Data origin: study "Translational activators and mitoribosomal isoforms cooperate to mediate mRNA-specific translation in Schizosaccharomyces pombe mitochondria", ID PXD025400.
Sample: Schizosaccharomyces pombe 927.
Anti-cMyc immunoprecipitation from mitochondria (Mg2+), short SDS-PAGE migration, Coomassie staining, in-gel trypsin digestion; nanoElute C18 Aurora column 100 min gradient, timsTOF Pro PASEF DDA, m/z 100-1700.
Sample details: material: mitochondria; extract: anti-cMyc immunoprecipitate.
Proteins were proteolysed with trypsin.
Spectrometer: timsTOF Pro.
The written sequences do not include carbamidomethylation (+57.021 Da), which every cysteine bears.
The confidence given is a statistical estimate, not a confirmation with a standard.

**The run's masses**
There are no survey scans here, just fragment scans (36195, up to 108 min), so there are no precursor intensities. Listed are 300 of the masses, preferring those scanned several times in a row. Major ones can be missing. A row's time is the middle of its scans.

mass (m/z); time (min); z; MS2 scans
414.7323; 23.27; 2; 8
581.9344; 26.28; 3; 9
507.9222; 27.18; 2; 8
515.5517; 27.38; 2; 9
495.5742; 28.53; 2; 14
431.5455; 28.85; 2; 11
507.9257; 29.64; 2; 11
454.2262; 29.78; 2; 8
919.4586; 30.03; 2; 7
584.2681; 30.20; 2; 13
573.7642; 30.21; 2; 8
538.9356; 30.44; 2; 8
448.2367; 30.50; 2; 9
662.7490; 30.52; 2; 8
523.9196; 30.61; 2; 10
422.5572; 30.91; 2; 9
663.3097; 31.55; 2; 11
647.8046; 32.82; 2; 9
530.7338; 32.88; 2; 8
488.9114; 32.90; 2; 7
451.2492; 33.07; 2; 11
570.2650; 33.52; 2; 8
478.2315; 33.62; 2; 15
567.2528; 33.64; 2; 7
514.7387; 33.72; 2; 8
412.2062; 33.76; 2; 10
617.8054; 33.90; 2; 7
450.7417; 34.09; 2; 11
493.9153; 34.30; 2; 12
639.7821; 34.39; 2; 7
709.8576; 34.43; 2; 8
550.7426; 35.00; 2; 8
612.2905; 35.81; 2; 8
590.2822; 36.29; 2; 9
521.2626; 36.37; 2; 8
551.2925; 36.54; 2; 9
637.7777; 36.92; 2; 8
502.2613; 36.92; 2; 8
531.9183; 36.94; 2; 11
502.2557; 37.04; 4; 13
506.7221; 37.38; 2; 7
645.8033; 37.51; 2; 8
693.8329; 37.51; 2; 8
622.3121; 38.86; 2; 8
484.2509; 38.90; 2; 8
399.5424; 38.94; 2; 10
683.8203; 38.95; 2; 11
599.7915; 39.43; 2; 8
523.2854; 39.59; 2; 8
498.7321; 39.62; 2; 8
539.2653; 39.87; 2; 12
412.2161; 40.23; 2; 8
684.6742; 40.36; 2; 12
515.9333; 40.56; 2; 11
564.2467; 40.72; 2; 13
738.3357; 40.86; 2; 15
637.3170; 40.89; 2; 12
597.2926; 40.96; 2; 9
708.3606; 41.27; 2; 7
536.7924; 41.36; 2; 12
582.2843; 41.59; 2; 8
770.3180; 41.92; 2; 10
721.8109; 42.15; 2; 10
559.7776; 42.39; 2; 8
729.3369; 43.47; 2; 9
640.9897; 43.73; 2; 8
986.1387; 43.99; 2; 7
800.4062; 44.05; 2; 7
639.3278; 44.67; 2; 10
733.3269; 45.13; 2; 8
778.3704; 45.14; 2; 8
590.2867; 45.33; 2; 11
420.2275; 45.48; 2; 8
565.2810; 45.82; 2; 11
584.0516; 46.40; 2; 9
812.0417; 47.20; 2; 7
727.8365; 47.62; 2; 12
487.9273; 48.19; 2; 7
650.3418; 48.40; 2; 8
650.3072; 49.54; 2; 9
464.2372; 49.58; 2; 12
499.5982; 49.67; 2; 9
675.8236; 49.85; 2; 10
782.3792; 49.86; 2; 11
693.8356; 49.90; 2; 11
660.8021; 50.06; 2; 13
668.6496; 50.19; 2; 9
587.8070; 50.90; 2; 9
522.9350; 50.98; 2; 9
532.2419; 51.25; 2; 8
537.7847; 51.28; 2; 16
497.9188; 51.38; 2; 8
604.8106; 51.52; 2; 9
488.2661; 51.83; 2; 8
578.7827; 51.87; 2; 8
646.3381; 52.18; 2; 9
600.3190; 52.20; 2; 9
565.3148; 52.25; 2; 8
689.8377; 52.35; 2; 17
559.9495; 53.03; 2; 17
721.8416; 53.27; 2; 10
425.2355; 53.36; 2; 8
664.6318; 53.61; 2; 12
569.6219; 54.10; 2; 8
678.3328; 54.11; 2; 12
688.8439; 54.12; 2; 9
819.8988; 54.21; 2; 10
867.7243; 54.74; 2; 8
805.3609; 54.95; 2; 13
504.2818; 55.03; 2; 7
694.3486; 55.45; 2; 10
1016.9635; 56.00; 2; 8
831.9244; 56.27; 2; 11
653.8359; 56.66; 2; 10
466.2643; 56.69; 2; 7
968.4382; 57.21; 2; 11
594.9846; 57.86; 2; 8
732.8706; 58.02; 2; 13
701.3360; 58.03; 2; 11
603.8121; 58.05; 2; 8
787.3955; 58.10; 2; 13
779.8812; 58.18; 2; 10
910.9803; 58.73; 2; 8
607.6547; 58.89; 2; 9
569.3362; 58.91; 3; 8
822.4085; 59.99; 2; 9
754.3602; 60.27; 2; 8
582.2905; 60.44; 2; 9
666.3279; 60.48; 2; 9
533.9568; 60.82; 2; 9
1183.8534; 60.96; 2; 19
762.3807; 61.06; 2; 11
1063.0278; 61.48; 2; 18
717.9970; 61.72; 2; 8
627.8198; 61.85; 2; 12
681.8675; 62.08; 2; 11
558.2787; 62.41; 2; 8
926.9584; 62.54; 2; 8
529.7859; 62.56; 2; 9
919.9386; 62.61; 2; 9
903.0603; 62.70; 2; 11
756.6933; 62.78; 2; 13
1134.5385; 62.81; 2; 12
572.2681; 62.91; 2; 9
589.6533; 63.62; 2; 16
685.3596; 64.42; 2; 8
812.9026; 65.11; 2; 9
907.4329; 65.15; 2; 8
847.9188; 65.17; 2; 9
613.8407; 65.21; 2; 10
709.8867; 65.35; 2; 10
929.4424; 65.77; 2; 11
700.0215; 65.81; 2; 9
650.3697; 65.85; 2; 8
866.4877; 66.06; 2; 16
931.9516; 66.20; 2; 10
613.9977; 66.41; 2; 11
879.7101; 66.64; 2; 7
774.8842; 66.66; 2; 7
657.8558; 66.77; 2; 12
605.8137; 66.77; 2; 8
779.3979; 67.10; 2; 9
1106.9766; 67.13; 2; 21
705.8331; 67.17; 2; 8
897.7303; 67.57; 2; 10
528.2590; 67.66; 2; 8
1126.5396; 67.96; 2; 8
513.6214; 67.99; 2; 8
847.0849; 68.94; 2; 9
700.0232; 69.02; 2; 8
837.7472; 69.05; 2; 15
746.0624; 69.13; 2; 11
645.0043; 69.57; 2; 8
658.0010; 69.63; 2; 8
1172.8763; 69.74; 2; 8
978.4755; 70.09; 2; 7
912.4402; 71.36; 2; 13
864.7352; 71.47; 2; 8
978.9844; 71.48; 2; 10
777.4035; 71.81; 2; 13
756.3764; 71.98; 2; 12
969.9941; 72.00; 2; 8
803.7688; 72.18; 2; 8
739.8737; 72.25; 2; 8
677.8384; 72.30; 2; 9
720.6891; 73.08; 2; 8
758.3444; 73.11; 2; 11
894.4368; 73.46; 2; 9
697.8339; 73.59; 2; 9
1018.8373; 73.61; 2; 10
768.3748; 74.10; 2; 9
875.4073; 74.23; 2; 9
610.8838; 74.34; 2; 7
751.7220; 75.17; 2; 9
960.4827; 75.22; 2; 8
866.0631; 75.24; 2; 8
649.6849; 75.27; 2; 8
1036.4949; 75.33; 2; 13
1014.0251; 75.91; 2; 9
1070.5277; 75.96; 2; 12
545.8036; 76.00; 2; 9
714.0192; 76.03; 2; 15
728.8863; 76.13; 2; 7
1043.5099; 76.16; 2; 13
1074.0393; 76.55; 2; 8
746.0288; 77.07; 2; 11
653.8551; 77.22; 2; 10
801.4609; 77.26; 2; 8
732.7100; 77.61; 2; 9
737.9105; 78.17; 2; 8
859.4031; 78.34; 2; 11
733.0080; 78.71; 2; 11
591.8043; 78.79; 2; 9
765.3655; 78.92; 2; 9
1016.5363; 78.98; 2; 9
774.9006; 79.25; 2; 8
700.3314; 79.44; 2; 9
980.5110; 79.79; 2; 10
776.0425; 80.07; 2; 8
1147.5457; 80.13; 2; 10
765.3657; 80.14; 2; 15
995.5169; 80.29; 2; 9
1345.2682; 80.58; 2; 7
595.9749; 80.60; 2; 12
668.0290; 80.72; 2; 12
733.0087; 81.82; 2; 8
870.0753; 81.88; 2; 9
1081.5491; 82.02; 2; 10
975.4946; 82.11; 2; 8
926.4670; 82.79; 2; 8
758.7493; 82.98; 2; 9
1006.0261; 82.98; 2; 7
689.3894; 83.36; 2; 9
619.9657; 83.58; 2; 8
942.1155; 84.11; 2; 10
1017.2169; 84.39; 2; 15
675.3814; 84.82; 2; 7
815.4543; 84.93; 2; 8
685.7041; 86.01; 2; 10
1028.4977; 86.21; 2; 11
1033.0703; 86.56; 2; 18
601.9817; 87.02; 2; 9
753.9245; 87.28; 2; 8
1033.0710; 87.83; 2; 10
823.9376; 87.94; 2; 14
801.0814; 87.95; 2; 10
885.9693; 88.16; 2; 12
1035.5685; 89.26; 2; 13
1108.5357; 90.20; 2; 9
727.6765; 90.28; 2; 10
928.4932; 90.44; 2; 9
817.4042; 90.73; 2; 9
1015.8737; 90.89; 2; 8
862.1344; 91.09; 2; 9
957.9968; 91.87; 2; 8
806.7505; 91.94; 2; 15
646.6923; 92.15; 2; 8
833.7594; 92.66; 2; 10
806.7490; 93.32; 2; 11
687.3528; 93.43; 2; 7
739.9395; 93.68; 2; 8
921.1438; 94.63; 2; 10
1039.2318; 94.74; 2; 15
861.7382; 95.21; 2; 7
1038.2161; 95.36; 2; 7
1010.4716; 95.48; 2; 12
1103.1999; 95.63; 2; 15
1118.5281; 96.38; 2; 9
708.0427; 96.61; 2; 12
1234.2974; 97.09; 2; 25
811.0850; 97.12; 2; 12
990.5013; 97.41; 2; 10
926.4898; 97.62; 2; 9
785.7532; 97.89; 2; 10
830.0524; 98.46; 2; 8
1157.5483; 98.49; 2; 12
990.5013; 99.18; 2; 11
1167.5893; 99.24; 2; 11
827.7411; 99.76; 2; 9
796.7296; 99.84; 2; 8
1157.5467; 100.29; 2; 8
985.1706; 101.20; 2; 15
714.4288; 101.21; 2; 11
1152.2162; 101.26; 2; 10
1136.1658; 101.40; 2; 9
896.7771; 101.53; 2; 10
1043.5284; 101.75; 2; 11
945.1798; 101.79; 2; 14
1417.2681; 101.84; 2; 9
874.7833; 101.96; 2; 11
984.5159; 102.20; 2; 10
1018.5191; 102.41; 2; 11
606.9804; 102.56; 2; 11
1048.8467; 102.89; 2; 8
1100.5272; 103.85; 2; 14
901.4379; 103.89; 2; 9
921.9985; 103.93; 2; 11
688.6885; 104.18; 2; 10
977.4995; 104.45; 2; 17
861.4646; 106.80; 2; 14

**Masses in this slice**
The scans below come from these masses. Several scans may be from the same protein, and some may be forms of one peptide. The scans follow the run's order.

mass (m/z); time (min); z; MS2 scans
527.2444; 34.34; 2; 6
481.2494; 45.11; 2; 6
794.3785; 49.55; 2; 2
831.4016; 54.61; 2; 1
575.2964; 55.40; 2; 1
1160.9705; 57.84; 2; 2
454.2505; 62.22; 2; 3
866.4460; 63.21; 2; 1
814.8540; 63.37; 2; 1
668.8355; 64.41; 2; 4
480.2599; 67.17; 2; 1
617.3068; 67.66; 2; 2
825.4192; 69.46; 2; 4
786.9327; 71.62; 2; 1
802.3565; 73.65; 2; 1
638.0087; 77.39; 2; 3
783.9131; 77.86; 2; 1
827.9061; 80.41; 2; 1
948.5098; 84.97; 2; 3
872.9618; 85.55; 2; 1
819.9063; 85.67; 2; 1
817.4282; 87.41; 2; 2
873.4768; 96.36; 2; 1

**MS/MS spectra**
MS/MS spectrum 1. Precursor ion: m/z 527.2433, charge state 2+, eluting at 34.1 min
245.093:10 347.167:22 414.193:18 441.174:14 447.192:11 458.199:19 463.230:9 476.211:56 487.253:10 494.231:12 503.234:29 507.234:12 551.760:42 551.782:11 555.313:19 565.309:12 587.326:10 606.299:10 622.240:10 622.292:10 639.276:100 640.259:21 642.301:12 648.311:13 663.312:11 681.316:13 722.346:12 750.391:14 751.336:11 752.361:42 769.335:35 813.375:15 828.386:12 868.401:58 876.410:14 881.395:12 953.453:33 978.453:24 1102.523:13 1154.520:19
Proposed peptide: no peptide assigned

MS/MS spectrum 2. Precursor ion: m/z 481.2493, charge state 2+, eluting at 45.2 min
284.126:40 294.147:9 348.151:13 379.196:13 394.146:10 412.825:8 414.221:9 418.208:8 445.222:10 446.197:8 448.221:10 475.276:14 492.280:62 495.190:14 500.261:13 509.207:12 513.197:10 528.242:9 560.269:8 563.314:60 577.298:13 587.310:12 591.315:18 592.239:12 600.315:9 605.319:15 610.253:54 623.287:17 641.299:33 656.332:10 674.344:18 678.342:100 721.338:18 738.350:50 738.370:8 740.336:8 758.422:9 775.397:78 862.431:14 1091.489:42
Proposed peptide: VSPDAPFTK (99%)
Source protein: NADPH--cytochrome P450 reductase (ccr1, P36587)
Ion assignments: 284.126 -> internal PDA | 379.196 -> y7-H2O 2+ | 492.280 -> y4 | 528.242 -> internal PDAPF | 563.314 -> y5 | 678.342 -> y6 | 775.397 -> y7 | 862.431 -> y8

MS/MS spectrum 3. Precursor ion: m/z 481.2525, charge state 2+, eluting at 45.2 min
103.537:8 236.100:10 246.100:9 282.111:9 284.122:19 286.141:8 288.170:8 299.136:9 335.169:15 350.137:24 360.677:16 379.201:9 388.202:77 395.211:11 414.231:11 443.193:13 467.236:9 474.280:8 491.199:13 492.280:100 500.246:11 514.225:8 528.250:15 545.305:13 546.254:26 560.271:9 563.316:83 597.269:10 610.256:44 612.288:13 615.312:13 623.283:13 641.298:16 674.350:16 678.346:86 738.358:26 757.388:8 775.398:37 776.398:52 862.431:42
Same precursor as scan 2 and at about the same time. Recurring here: that scan's y4, y5, y6, y7 and y8.
Proposed peptide: VSPDAPFTK (99%)
Source protein: NADPH--cytochrome P450 reductase (ccr1, P36587)
Ion assignments: 284.122 -> internal PDA | 379.201 -> y7-H2O 2+ | 388.202 -> y7 2+ | 492.280 -> y4 | 545.305 -> y5-H2O | 563.316 -> y5 | 678.346 -> y6 | 757.388 -> y7-H2O | 775.398 -> y7 | 862.431 -> y8

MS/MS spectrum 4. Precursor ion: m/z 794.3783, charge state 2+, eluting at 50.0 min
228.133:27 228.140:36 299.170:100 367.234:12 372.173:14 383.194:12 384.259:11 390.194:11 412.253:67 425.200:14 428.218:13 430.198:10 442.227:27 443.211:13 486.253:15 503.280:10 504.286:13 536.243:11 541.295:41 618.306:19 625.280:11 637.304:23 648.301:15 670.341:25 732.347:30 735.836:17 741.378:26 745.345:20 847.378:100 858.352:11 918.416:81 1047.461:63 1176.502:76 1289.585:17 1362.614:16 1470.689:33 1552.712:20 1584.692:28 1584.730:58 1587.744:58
Proposed peptide: AIENLGDVESQEQR (35%); else LNADQKASESFYSK (10%)
The evidence is split between these peptides.
Source protein: Tuberous sclerosis 1 protein homolog (tsc1, Q09778), if the peptide is right
Ion assignments, taking the likeliest candidate: 428.218 -> b4 | 541.295 -> b5 | 1047.461 -> y9

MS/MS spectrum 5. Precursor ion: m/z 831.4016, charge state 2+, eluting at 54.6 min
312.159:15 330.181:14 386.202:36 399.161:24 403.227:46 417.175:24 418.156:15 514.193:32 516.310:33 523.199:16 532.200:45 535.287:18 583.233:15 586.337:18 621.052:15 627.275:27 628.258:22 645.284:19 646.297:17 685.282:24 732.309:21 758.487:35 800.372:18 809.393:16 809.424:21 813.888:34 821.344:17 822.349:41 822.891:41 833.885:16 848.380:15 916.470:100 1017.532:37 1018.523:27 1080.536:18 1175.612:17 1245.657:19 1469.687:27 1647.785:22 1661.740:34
Proposed peptide: NTNSDITGEDVLQQK (90%)
Source protein: Structural maintenance of chromosomes protein 2 (cut14, P41003)
Ion assignments: 386.202 -> y3-NH3 | 399.161 -> b4-H2O | 403.227 -> y3 | 417.175 -> b4 | 418.156 -> internal TNSD | 514.193 -> b5-H2O | 516.310 -> y4 | 532.200 -> b5 | 627.275 -> b6-H2O | 628.258 -> b6-NH3 | 645.284 -> b6 | 822.891 -> prec-NH3 2+ | 916.470 -> y8 | 1017.532 -> y9 | 1245.657 -> y11

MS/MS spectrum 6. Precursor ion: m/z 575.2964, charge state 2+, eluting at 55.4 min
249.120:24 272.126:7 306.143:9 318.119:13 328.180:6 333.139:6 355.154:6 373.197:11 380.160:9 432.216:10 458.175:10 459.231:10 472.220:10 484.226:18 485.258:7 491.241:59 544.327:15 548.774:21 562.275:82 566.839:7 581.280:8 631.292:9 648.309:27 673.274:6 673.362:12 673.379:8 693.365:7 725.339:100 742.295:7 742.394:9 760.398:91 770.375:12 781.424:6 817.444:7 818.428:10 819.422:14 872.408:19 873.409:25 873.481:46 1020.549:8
Proposed peptide: EFLSEQIQR (99%)
Source protein: DNA-directed RNA polymerase, mitochondrial (rpo41, O13993)
Ion assignments: 249.120 -> a2 | 328.180 -> y5-H2O 2+ | 459.231 -> b4-H2O | 544.327 -> y4 | 673.362 -> y5 | 742.394 -> y6-H2O | 760.398 -> y6 | 873.481 -> y7 | 1020.549 -> y8
Probable co-eluting peptide: GGYFYAGVCR (2+), giving 491.241 -> y4 | 562.275 -> y5 | 725.339 -> y6 | 872.408 -> y7

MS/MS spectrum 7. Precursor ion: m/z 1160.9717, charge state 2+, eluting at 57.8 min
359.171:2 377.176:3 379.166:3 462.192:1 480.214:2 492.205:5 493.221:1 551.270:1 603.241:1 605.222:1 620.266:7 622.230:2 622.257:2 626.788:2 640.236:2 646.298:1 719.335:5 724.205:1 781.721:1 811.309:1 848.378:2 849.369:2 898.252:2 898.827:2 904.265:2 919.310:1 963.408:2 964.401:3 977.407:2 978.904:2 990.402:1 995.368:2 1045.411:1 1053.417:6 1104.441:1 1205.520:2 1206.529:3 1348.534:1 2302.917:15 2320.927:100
Proposed peptide: NTYTCSQTCLEDEVQDDSR (99%)
Source protein: Putative lipase atg15 (atg15, O13934)
Ion assignments: 359.171 -> y3-H2O | 377.176 -> y3 | 379.166 -> b3 | 462.192 -> b4-H2O | 480.214 -> b4 | 492.205 -> y4 | 603.241 -> y5-NH3 | 620.266 -> y5 | 622.230 -> b5-H2O | 640.236 -> b5 | 719.335 -> y6 | 848.378 -> y7 | 963.408 -> y8 | 1053.417 -> y17 2+ | 1205.520 -> y10 | 1348.534 -> y11-NH3 | 2320.927 -> prec

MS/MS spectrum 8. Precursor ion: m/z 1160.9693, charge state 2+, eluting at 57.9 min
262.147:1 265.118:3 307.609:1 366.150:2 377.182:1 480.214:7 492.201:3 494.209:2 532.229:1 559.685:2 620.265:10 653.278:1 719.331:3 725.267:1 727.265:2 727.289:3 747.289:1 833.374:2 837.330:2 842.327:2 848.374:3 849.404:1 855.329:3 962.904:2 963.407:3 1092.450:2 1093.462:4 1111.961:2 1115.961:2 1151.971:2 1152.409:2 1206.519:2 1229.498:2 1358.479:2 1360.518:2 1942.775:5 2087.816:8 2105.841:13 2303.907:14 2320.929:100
Same precursor as scan 7 and at about the same time. The peaks in common include that scan's b4, y3, y4, y5, y6, y7 and y8.
Proposed peptide: NTYTCSQTCLEDEVQDDSR (99%)
Source protein: Putative lipase atg15 (atg15, O13934)
Ion assignments: 262.147 -> y2 | 377.182 -> y3 | 480.214 -> b4 | 492.201 -> y4 | 620.265 -> y5 | 719.331 -> y6 | 727.265 -> b6 | 837.330 -> b7-H2O | 848.374 -> y7 | 855.329 -> b7 | 962.904 -> y16-H2O 2+ | 963.407 -> y8 | 1092.450 -> y9 | 1151.971 -> prec-H2O 2+ | 1229.498 -> b10 | 1942.775 -> y16 | 2087.816 -> y17-H2O | 2105.841 -> y17 | 2320.929 -> prec

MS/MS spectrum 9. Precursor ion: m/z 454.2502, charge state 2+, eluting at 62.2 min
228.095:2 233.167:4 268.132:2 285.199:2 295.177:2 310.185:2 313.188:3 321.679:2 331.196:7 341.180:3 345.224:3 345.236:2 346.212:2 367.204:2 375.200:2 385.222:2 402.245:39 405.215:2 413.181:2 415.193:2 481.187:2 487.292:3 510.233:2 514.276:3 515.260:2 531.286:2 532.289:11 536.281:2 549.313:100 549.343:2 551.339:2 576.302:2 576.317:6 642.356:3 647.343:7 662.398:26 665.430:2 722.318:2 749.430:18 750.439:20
Proposed peptide: GTSIFGIGR (99%)
Source protein: Putative lipase atg15 (atg15, O13934)
Ion assignments: 228.095 -> b3-H2O | 341.180 -> b4-H2O | 345.224 -> y3 | 375.200 -> internal FGIG | 385.222 -> y4-NH3 | 402.245 -> y4 | 405.215 -> internal SIFG | 532.289 -> y5-NH3 | 549.313 -> y5 | 662.398 -> y6 | 749.430 -> y7

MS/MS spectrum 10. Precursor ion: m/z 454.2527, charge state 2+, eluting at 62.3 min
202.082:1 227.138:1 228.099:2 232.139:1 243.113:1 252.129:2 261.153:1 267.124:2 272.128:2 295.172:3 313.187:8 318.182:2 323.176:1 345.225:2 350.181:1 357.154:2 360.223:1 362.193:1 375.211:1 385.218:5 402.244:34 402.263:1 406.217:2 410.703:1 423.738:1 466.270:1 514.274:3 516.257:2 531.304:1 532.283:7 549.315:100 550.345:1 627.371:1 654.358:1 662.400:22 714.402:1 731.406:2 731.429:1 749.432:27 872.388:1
The same precursor as scan 9 and at about the same time. Shared peaks include that scan's y3, y4, y5, y6 and y7.
Proposed peptide: GTSIFGIGR (99%)
Source protein: Putative lipase atg15 (atg15, O13934)
Ion assignments: 228.099 -> b3-H2O | 232.139 -> y2 | 318.182 -> internal IFG | 345.225 -> y3 | 385.218 -> y4-NH3 | 402.244 -> y4 | 532.283 -> y5-NH3 | 549.315 -> y5 | 662.400 -> y6 | 749.432 -> y7

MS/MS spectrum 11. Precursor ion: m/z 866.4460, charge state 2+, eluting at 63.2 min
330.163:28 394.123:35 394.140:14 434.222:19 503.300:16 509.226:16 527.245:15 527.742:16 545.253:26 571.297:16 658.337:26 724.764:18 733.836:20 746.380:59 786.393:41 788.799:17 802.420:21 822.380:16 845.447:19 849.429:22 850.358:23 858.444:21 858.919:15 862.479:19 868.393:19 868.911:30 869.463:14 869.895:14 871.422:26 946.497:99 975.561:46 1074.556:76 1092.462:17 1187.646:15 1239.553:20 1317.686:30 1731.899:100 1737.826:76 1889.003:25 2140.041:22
Proposed peptide: TLDSQLQTVNENITR (99%)
Source protein: Structural maintenance of chromosomes protein 2 (cut14, P41003)
Ion assignments: 330.163 -> b3 | 503.300 -> y4 | 527.245 -> b5-H2O | 545.253 -> b5 | 658.337 -> b6 | 746.380 -> y6 | 786.393 -> b7 | 845.447 -> y7 | 946.497 -> y8 | 1074.556 -> y9 | 1187.646 -> y10

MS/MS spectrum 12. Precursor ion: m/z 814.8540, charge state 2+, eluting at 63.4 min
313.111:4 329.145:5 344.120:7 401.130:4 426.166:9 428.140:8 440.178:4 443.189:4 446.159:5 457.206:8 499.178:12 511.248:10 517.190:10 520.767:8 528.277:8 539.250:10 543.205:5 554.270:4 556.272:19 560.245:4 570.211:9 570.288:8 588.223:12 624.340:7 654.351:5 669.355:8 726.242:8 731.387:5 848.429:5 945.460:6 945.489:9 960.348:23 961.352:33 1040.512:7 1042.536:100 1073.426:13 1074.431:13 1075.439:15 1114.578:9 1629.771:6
Proposed peptide: VNDNLLFSCCCAR (90%)
Source protein: Putative lipase atg15 (atg15, O13934)
Ion assignments: 329.145 -> b3 | 344.120 -> internal NDN | 426.166 -> b4-NH3 | 443.189 -> b4 | 457.206 -> internal NDNL | 528.277 -> a5 | 539.250 -> b5-NH3 | 556.272 -> b5 | 669.355 -> b6 | 726.242 -> y5 | 960.348 -> y7 | 1073.426 -> y8 | 1074.431 -> y8 isotope | 1075.439 -> y8 2nd isotope

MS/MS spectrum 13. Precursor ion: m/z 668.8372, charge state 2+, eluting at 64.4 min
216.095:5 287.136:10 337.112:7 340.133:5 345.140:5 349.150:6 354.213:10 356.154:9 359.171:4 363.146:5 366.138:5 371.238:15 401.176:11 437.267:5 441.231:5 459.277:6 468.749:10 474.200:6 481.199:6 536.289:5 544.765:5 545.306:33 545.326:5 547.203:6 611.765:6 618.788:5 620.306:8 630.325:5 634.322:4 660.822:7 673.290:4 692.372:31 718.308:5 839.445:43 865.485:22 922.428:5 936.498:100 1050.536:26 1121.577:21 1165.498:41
Proposed peptide: SQANPFFSSPVR (99%)
Source protein: NADPH--cytochrome P450 reductase (ccr1, P36587)
Ion assignments: 216.095 -> b2 | 287.136 -> b3 | 354.213 -> y3-NH3 | 359.171 -> internal NPF | 371.238 -> y3 | 401.176 -> b4 | 468.749 -> y8 2+ | 481.199 -> b5-NH3 | 545.306 -> y5 | 692.372 -> y6 | 839.445 -> y7 | 936.498 -> y8 | 1050.536 -> y9 | 1121.577 -> y10

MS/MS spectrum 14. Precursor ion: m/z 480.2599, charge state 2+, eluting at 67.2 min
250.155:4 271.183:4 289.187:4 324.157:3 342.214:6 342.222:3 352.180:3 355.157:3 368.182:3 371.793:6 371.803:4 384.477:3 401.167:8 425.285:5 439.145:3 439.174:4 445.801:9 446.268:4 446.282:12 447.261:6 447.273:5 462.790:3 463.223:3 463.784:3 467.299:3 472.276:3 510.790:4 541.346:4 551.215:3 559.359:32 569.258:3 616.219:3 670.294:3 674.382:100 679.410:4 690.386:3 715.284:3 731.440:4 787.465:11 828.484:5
Proposed peptide: DGIDISALR (99%)
Source protein: Serine/threonine-protein kinase crk1 (crk1, Q12126)
Ion assignments: 342.214 -> y3-NH3 | 401.167 -> b4 | 446.268 -> y4 | 541.346 -> y5-H2O | 559.359 -> y5 | 674.382 -> y6 | 787.465 -> y7

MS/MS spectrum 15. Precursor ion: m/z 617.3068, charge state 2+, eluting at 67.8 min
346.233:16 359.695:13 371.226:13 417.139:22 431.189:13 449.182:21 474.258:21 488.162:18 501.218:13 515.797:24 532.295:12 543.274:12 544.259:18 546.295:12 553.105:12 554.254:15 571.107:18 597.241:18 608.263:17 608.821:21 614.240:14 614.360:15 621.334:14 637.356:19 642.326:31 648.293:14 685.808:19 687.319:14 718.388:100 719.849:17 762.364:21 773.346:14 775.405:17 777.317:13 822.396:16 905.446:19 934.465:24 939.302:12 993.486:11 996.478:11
Proposed peptide: GIEDTPFEGIR (90%)
Source protein: NADPH--cytochrome P450 reductase (ccr1, P36587)
Ion assignments: 359.695 -> y6 2+ | 431.189 -> internal PFEG | 474.258 -> y4 | 621.334 -> y5 | 718.388 -> y6 | 934.465 -> y8

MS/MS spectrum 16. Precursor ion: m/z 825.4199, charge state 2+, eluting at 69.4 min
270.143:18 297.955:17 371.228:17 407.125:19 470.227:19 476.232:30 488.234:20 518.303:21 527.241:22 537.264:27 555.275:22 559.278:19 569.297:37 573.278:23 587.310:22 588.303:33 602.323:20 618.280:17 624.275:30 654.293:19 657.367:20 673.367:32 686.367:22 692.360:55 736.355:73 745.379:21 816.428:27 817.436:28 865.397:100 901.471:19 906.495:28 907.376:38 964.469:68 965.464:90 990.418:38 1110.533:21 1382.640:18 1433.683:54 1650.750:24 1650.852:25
Proposed peptide: VVATDSIVELM(+15.99)EAEK (90%)
Source protein: NADPH--cytochrome P450 reductase (ccr1, P36587)
Ion assignments: 371.228 -> b4 | 476.232 -> y4 | 555.275 -> b6-H2O | 573.278 -> b6 | 686.367 -> b7 | 736.355 -> y6 | 816.428 -> prec-H2O 2+ | 865.397 -> y7 | 964.469 -> y8 | 1433.683 -> y13-H2O

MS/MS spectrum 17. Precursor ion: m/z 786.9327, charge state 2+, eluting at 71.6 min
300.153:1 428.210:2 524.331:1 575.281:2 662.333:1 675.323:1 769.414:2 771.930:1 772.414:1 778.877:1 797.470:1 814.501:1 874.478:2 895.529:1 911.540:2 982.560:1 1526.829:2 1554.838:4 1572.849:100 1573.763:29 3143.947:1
Proposed peptide: (+42.01)-SGIQFSPSSVPLRR (90%)
Source protein: DNA-directed RNA polymerase II subunit rpb1 (rpb1, P36594)
Ion assignments: 300.153 -> b3 | 428.210 -> b4 | 524.331 -> y4-NH3 | 575.281 -> b5 | 797.470 -> y7-NH3 | 814.501 -> y7 | 911.540 -> y8 | 1572.849 -> prec

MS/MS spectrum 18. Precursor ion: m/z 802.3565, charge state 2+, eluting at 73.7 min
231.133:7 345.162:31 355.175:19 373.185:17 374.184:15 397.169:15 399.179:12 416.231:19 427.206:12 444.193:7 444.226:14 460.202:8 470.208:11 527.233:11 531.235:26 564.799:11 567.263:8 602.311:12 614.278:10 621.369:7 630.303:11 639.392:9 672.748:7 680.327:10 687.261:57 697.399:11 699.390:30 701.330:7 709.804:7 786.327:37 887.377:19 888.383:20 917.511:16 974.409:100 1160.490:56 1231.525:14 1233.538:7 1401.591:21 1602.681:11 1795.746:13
Proposed peptide: VSWAWSTVCGCYK (99%)
Source protein: Putative lipase atg15 (atg15, O13934)
Ion assignments: 355.175 -> b3-H2O | 373.185 -> b3 | 416.231 -> a4 | 444.193 -> y7 2+ | 444.226 -> b4 | 470.208 -> y3 | 527.233 -> y4 | 531.235 -> internal SWAW | 602.311 -> a5 | 630.303 -> b5 | 687.261 -> y5 | 786.327 -> y6 | 887.377 -> y7 | 888.383 -> y7 isotope | 974.409 -> y8 | 1160.490 -> y9 | 1231.525 -> y10

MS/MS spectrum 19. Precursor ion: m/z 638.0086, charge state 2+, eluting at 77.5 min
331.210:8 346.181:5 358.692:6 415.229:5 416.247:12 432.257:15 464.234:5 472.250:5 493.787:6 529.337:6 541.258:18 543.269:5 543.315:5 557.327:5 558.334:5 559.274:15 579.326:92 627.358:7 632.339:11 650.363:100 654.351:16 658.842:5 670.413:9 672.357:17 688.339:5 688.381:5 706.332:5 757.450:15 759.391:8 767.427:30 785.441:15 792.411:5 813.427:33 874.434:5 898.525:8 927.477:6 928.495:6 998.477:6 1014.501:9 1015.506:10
Proposed peptide: not identified

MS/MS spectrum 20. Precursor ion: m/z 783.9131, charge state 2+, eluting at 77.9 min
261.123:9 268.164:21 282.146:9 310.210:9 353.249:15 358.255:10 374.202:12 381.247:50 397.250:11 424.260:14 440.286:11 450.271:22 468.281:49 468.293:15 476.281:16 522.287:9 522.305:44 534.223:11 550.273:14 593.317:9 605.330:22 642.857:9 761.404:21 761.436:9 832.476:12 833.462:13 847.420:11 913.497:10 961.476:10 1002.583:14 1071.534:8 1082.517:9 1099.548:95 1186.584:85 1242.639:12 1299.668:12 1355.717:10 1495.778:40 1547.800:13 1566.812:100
Proposed peptide: APVLSPTTYDTVFR (90%)
Source protein: NADPH--cytochrome P450 reductase (ccr1, P36587)
Ion assignments: 268.164 -> b3 | 310.210 -> internal PVL | 381.247 -> b4 | 440.286 -> a5 | 450.271 -> b5-H2O | 468.281 -> b5 | 522.305 -> y4 | 550.273 -> y9 2+ | 1082.517 -> y9-NH3 | 1099.548 -> y9 | 1186.584 -> y10 | 1299.668 -> y11 | 1495.778 -> y13 | 1566.812 -> prec

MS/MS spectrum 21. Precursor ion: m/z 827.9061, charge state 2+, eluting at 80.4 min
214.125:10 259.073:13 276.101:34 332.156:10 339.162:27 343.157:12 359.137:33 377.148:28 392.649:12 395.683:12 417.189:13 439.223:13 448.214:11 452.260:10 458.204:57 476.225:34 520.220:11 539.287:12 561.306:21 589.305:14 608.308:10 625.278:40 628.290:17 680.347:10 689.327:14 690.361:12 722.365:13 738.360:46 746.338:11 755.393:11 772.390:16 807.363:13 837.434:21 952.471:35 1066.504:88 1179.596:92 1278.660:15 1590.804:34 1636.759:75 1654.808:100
Proposed peptide: M(+15.99)QTVLNDVIDAYEK (99%)
Source protein: Putative lipase atg15 (atg15, O13934)
Ion assignments: 259.073 -> b2-NH3 | 276.101 -> b2 | 359.137 -> b3-H2O | 377.148 -> b3 | 439.223 -> y3 | 458.204 -> b4-H2O | 476.225 -> b4 | 561.306 -> a5 | 589.305 -> b5 | 625.278 -> y5 | 690.361 -> y12 2+ | 738.360 -> y6 | 837.434 -> y7 | 952.471 -> y8 | 1066.504 -> y9 | 1179.596 -> y10 | 1278.660 -> y11 | 1654.808 -> prec

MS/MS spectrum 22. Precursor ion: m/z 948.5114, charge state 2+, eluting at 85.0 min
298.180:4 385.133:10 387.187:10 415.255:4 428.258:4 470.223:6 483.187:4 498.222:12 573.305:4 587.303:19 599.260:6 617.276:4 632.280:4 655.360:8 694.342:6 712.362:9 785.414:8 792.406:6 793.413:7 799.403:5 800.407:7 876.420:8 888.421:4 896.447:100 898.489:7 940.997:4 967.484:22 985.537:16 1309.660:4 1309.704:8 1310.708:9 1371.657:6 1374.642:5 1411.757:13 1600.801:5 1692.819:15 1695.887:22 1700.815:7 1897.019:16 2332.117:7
Proposed peptide: TVITGDPNLSLDELGVPR (90%)
Source protein: DNA-directed RNA polymerase II subunit rpb1 (rpb1, P36594)
Ion assignments: 387.187 -> internal ITGD | 415.255 -> b4 | 428.258 -> y4 | 587.303 -> b6 | 655.360 -> y12 2+ | 785.414 -> y7 | 898.489 -> y8 | 985.537 -> y9 | 1309.704 -> y12 | 1310.708 -> y12 isotope | 1695.887 -> y16

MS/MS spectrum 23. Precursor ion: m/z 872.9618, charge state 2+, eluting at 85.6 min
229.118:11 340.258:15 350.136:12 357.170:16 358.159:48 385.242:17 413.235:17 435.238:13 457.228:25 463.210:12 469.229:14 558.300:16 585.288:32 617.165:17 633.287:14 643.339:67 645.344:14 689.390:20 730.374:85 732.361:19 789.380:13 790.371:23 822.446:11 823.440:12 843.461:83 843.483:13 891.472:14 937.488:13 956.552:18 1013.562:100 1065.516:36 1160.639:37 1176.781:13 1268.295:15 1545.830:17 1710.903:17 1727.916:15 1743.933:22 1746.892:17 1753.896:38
Proposed peptide: VEEVQFGILSPEEIR (99%)
Source protein: DNA-directed RNA polymerase II subunit rpb1 (rpb1, P36594)
Ion assignments: 229.118 -> b2 | 358.159 -> b3 | 413.235 -> y7-H2O 2+ | 457.228 -> b4 | 469.229 -> internal PEEI | 585.288 -> b5 | 643.339 -> y5 | 730.374 -> y6 | 732.361 -> b6 | 789.380 -> b7 | 823.440 -> y14 2+ | 843.461 -> y7 | 956.552 -> y8 | 1013.562 -> y9 | 1160.639 -> y10

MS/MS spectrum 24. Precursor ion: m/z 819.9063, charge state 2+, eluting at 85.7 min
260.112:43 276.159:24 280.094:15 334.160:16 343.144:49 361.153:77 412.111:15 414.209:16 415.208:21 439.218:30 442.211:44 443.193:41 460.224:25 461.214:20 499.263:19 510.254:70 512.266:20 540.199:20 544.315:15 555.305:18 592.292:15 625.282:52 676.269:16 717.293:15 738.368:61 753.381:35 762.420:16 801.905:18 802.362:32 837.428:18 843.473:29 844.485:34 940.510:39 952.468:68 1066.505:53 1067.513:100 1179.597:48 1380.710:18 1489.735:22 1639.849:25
Against scan 21, this peptide measures about 16.00 Da lighter. The peaks in common include that scan's y3, y5, y6, y7, y8, y9 and y10. Shifted by that mass: that scan's b3 to 361.153, b4 to 460.224.
Proposed peptide: MQTVLNDVIDAYEK (99%)
Source protein: Putative lipase atg15 (atg15, O13934)
Ion assignments: 276.159 -> y2 | 343.144 -> b3-H2O | 361.153 -> b3 | 439.218 -> y3 | 442.211 -> b4-H2O | 443.193 -> b4-NH3 | 460.224 -> b4 | 510.254 -> y4 | 555.305 -> b5-H2O | 625.282 -> y5 | 738.368 -> y6 | 802.362 -> b7 | 837.428 -> y7 | 952.468 -> y8 | 1066.505 -> y9 | 1179.597 -> y10 | 1489.735 -> y13-H2O

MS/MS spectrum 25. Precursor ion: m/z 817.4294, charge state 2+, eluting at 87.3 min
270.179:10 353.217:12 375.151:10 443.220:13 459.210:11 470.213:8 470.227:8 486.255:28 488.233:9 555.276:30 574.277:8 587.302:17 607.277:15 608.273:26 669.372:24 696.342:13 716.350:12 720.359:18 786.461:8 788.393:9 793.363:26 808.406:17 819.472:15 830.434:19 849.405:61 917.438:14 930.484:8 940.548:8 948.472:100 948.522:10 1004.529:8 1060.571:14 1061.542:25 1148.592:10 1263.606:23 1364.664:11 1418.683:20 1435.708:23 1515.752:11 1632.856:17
Relative to scan 16, the neutral mass is about 15.98 Da lighter. Shifted by that mass: that scan's y6 to 720.359, y7 to 849.405, y8 to 948.472.
Proposed peptide: VVATDSIVELMEAEK (90%)
Source protein: NADPH--cytochrome P450 reductase (ccr1, P36587)
Ion assignments: 270.179 -> b3 | 353.217 -> b4-H2O | 375.151 -> internal ATDS | 459.210 -> y4-NH3 | 486.255 -> b5 | 555.276 -> b6-H2O | 607.277 -> y5 | 720.359 -> y6 | 808.406 -> prec-H2O 2+ | 849.405 -> y7 | 948.472 -> y8 | 1061.542 -> y9 | 1148.592 -> y10 | 1263.606 -> y11 | 1364.664 -> y12 | 1418.683 -> y13-NH3 | 1435.708 -> y13

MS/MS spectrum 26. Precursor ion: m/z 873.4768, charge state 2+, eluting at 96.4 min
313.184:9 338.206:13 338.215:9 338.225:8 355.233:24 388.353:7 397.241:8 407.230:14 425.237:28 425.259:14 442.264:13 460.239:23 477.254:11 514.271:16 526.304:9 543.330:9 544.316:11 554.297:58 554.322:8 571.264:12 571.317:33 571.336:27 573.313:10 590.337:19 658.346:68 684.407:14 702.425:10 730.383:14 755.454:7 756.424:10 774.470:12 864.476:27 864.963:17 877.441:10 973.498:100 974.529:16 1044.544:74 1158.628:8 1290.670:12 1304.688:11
Proposed peptide: QLLSFIAPFAPTPESK (90%)
Source protein: NADPH--cytochrome P450 reductase (ccr1, P36587)
Ion assignments: 338.206 -> b3-NH3 | 355.233 -> b3 | 425.237 -> b4-NH3 | 442.264 -> b4 | 460.239 -> y4 | 571.317 -> b5-H2O | 658.346 -> y6 | 684.407 -> b6-H2O | 702.425 -> b6 | 755.454 -> b7-H2O | 756.424 -> b7-NH3 | 864.476 -> prec-H2O 2+ | 864.963 -> prec-NH3 2+ | 973.498 -> y9 | 1044.544 -> y10 | 1304.688 -> y12

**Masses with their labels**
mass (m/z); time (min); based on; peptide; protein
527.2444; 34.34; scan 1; no label; -
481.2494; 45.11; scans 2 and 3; VSPDAPFTK; ccr1
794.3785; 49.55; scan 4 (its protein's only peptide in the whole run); AIENLGDVESQEQR (only a guess); tsc1, if the peptide is right (rests on one peptide)
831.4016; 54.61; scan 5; NTNSDITGEDVLQQK; cut14
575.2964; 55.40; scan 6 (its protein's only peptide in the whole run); EFLSEQIQR; rpo41 (rests on one peptide)
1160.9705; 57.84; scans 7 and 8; NTYTCSQTCLEDEVQDDSR; atg15
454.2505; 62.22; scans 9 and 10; GTSIFGIGR; atg15
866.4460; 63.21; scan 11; TLDSQLQTVNENITR; cut14
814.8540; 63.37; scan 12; VNDNLLFSCCCAR; atg15
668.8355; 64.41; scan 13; SQANPFFSSPVR; ccr1
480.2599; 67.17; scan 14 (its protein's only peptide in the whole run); DGIDISALR; crk1 (rests on one peptide)
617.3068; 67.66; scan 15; GIEDTPFEGIR; ccr1
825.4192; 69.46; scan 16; VVATDSIVELM(+15.99)EAEK; ccr1
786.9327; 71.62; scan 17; (+42.01)-SGIQFSPSSVPLRR; rpb1
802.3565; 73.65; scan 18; VSWAWSTVCGCYK; atg15
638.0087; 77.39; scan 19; no label; -
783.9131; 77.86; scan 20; APVLSPTTYDTVFR; ccr1
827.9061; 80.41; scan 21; M(+15.99)QTVLNDVIDAYEK; atg15
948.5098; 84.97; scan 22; TVITGDPNLSLDELGVPR; rpb1
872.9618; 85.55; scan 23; VEEVQFGILSPEEIR; rpb1
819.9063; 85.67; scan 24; MQTVLNDVIDAYEK; atg15
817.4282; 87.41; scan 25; VVATDSIVELMEAEK; ccr1
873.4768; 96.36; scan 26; QLLSFIAPFAPTPESK; ccr1

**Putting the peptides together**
- Scans 2, 3, 13, 15, 16, 20, 25 and 26: 6 peptides of NADPH--cytochrome P450 reductase (ccr1, P36587). These scans cover residues 36-50, 140-150, 264-275, 346-359, 371-386 and 417-425 of its 678 residues.
- Scans 5 and 11: 2 peptides of Structural maintenance of chromosomes protein 2 (cut14, P41003). These scans cover residues 299-313 and 467-481 of its 1172 residues.
- Scans 7, 8, 9, 10, 12, 18, 21 and 24: 5 peptides of Putative lipase atg15 (atg15, O13934). These scans cover residues 196-204, 212-256 and 388-401 of its 424 residues.
- Scans 17, 22 and 23: 3 peptides of DNA-directed RNA polymerase II subunit rpb1 (rpb1, P36594). These scans cover residues 2-30 and 357-374 of its 1752 residues.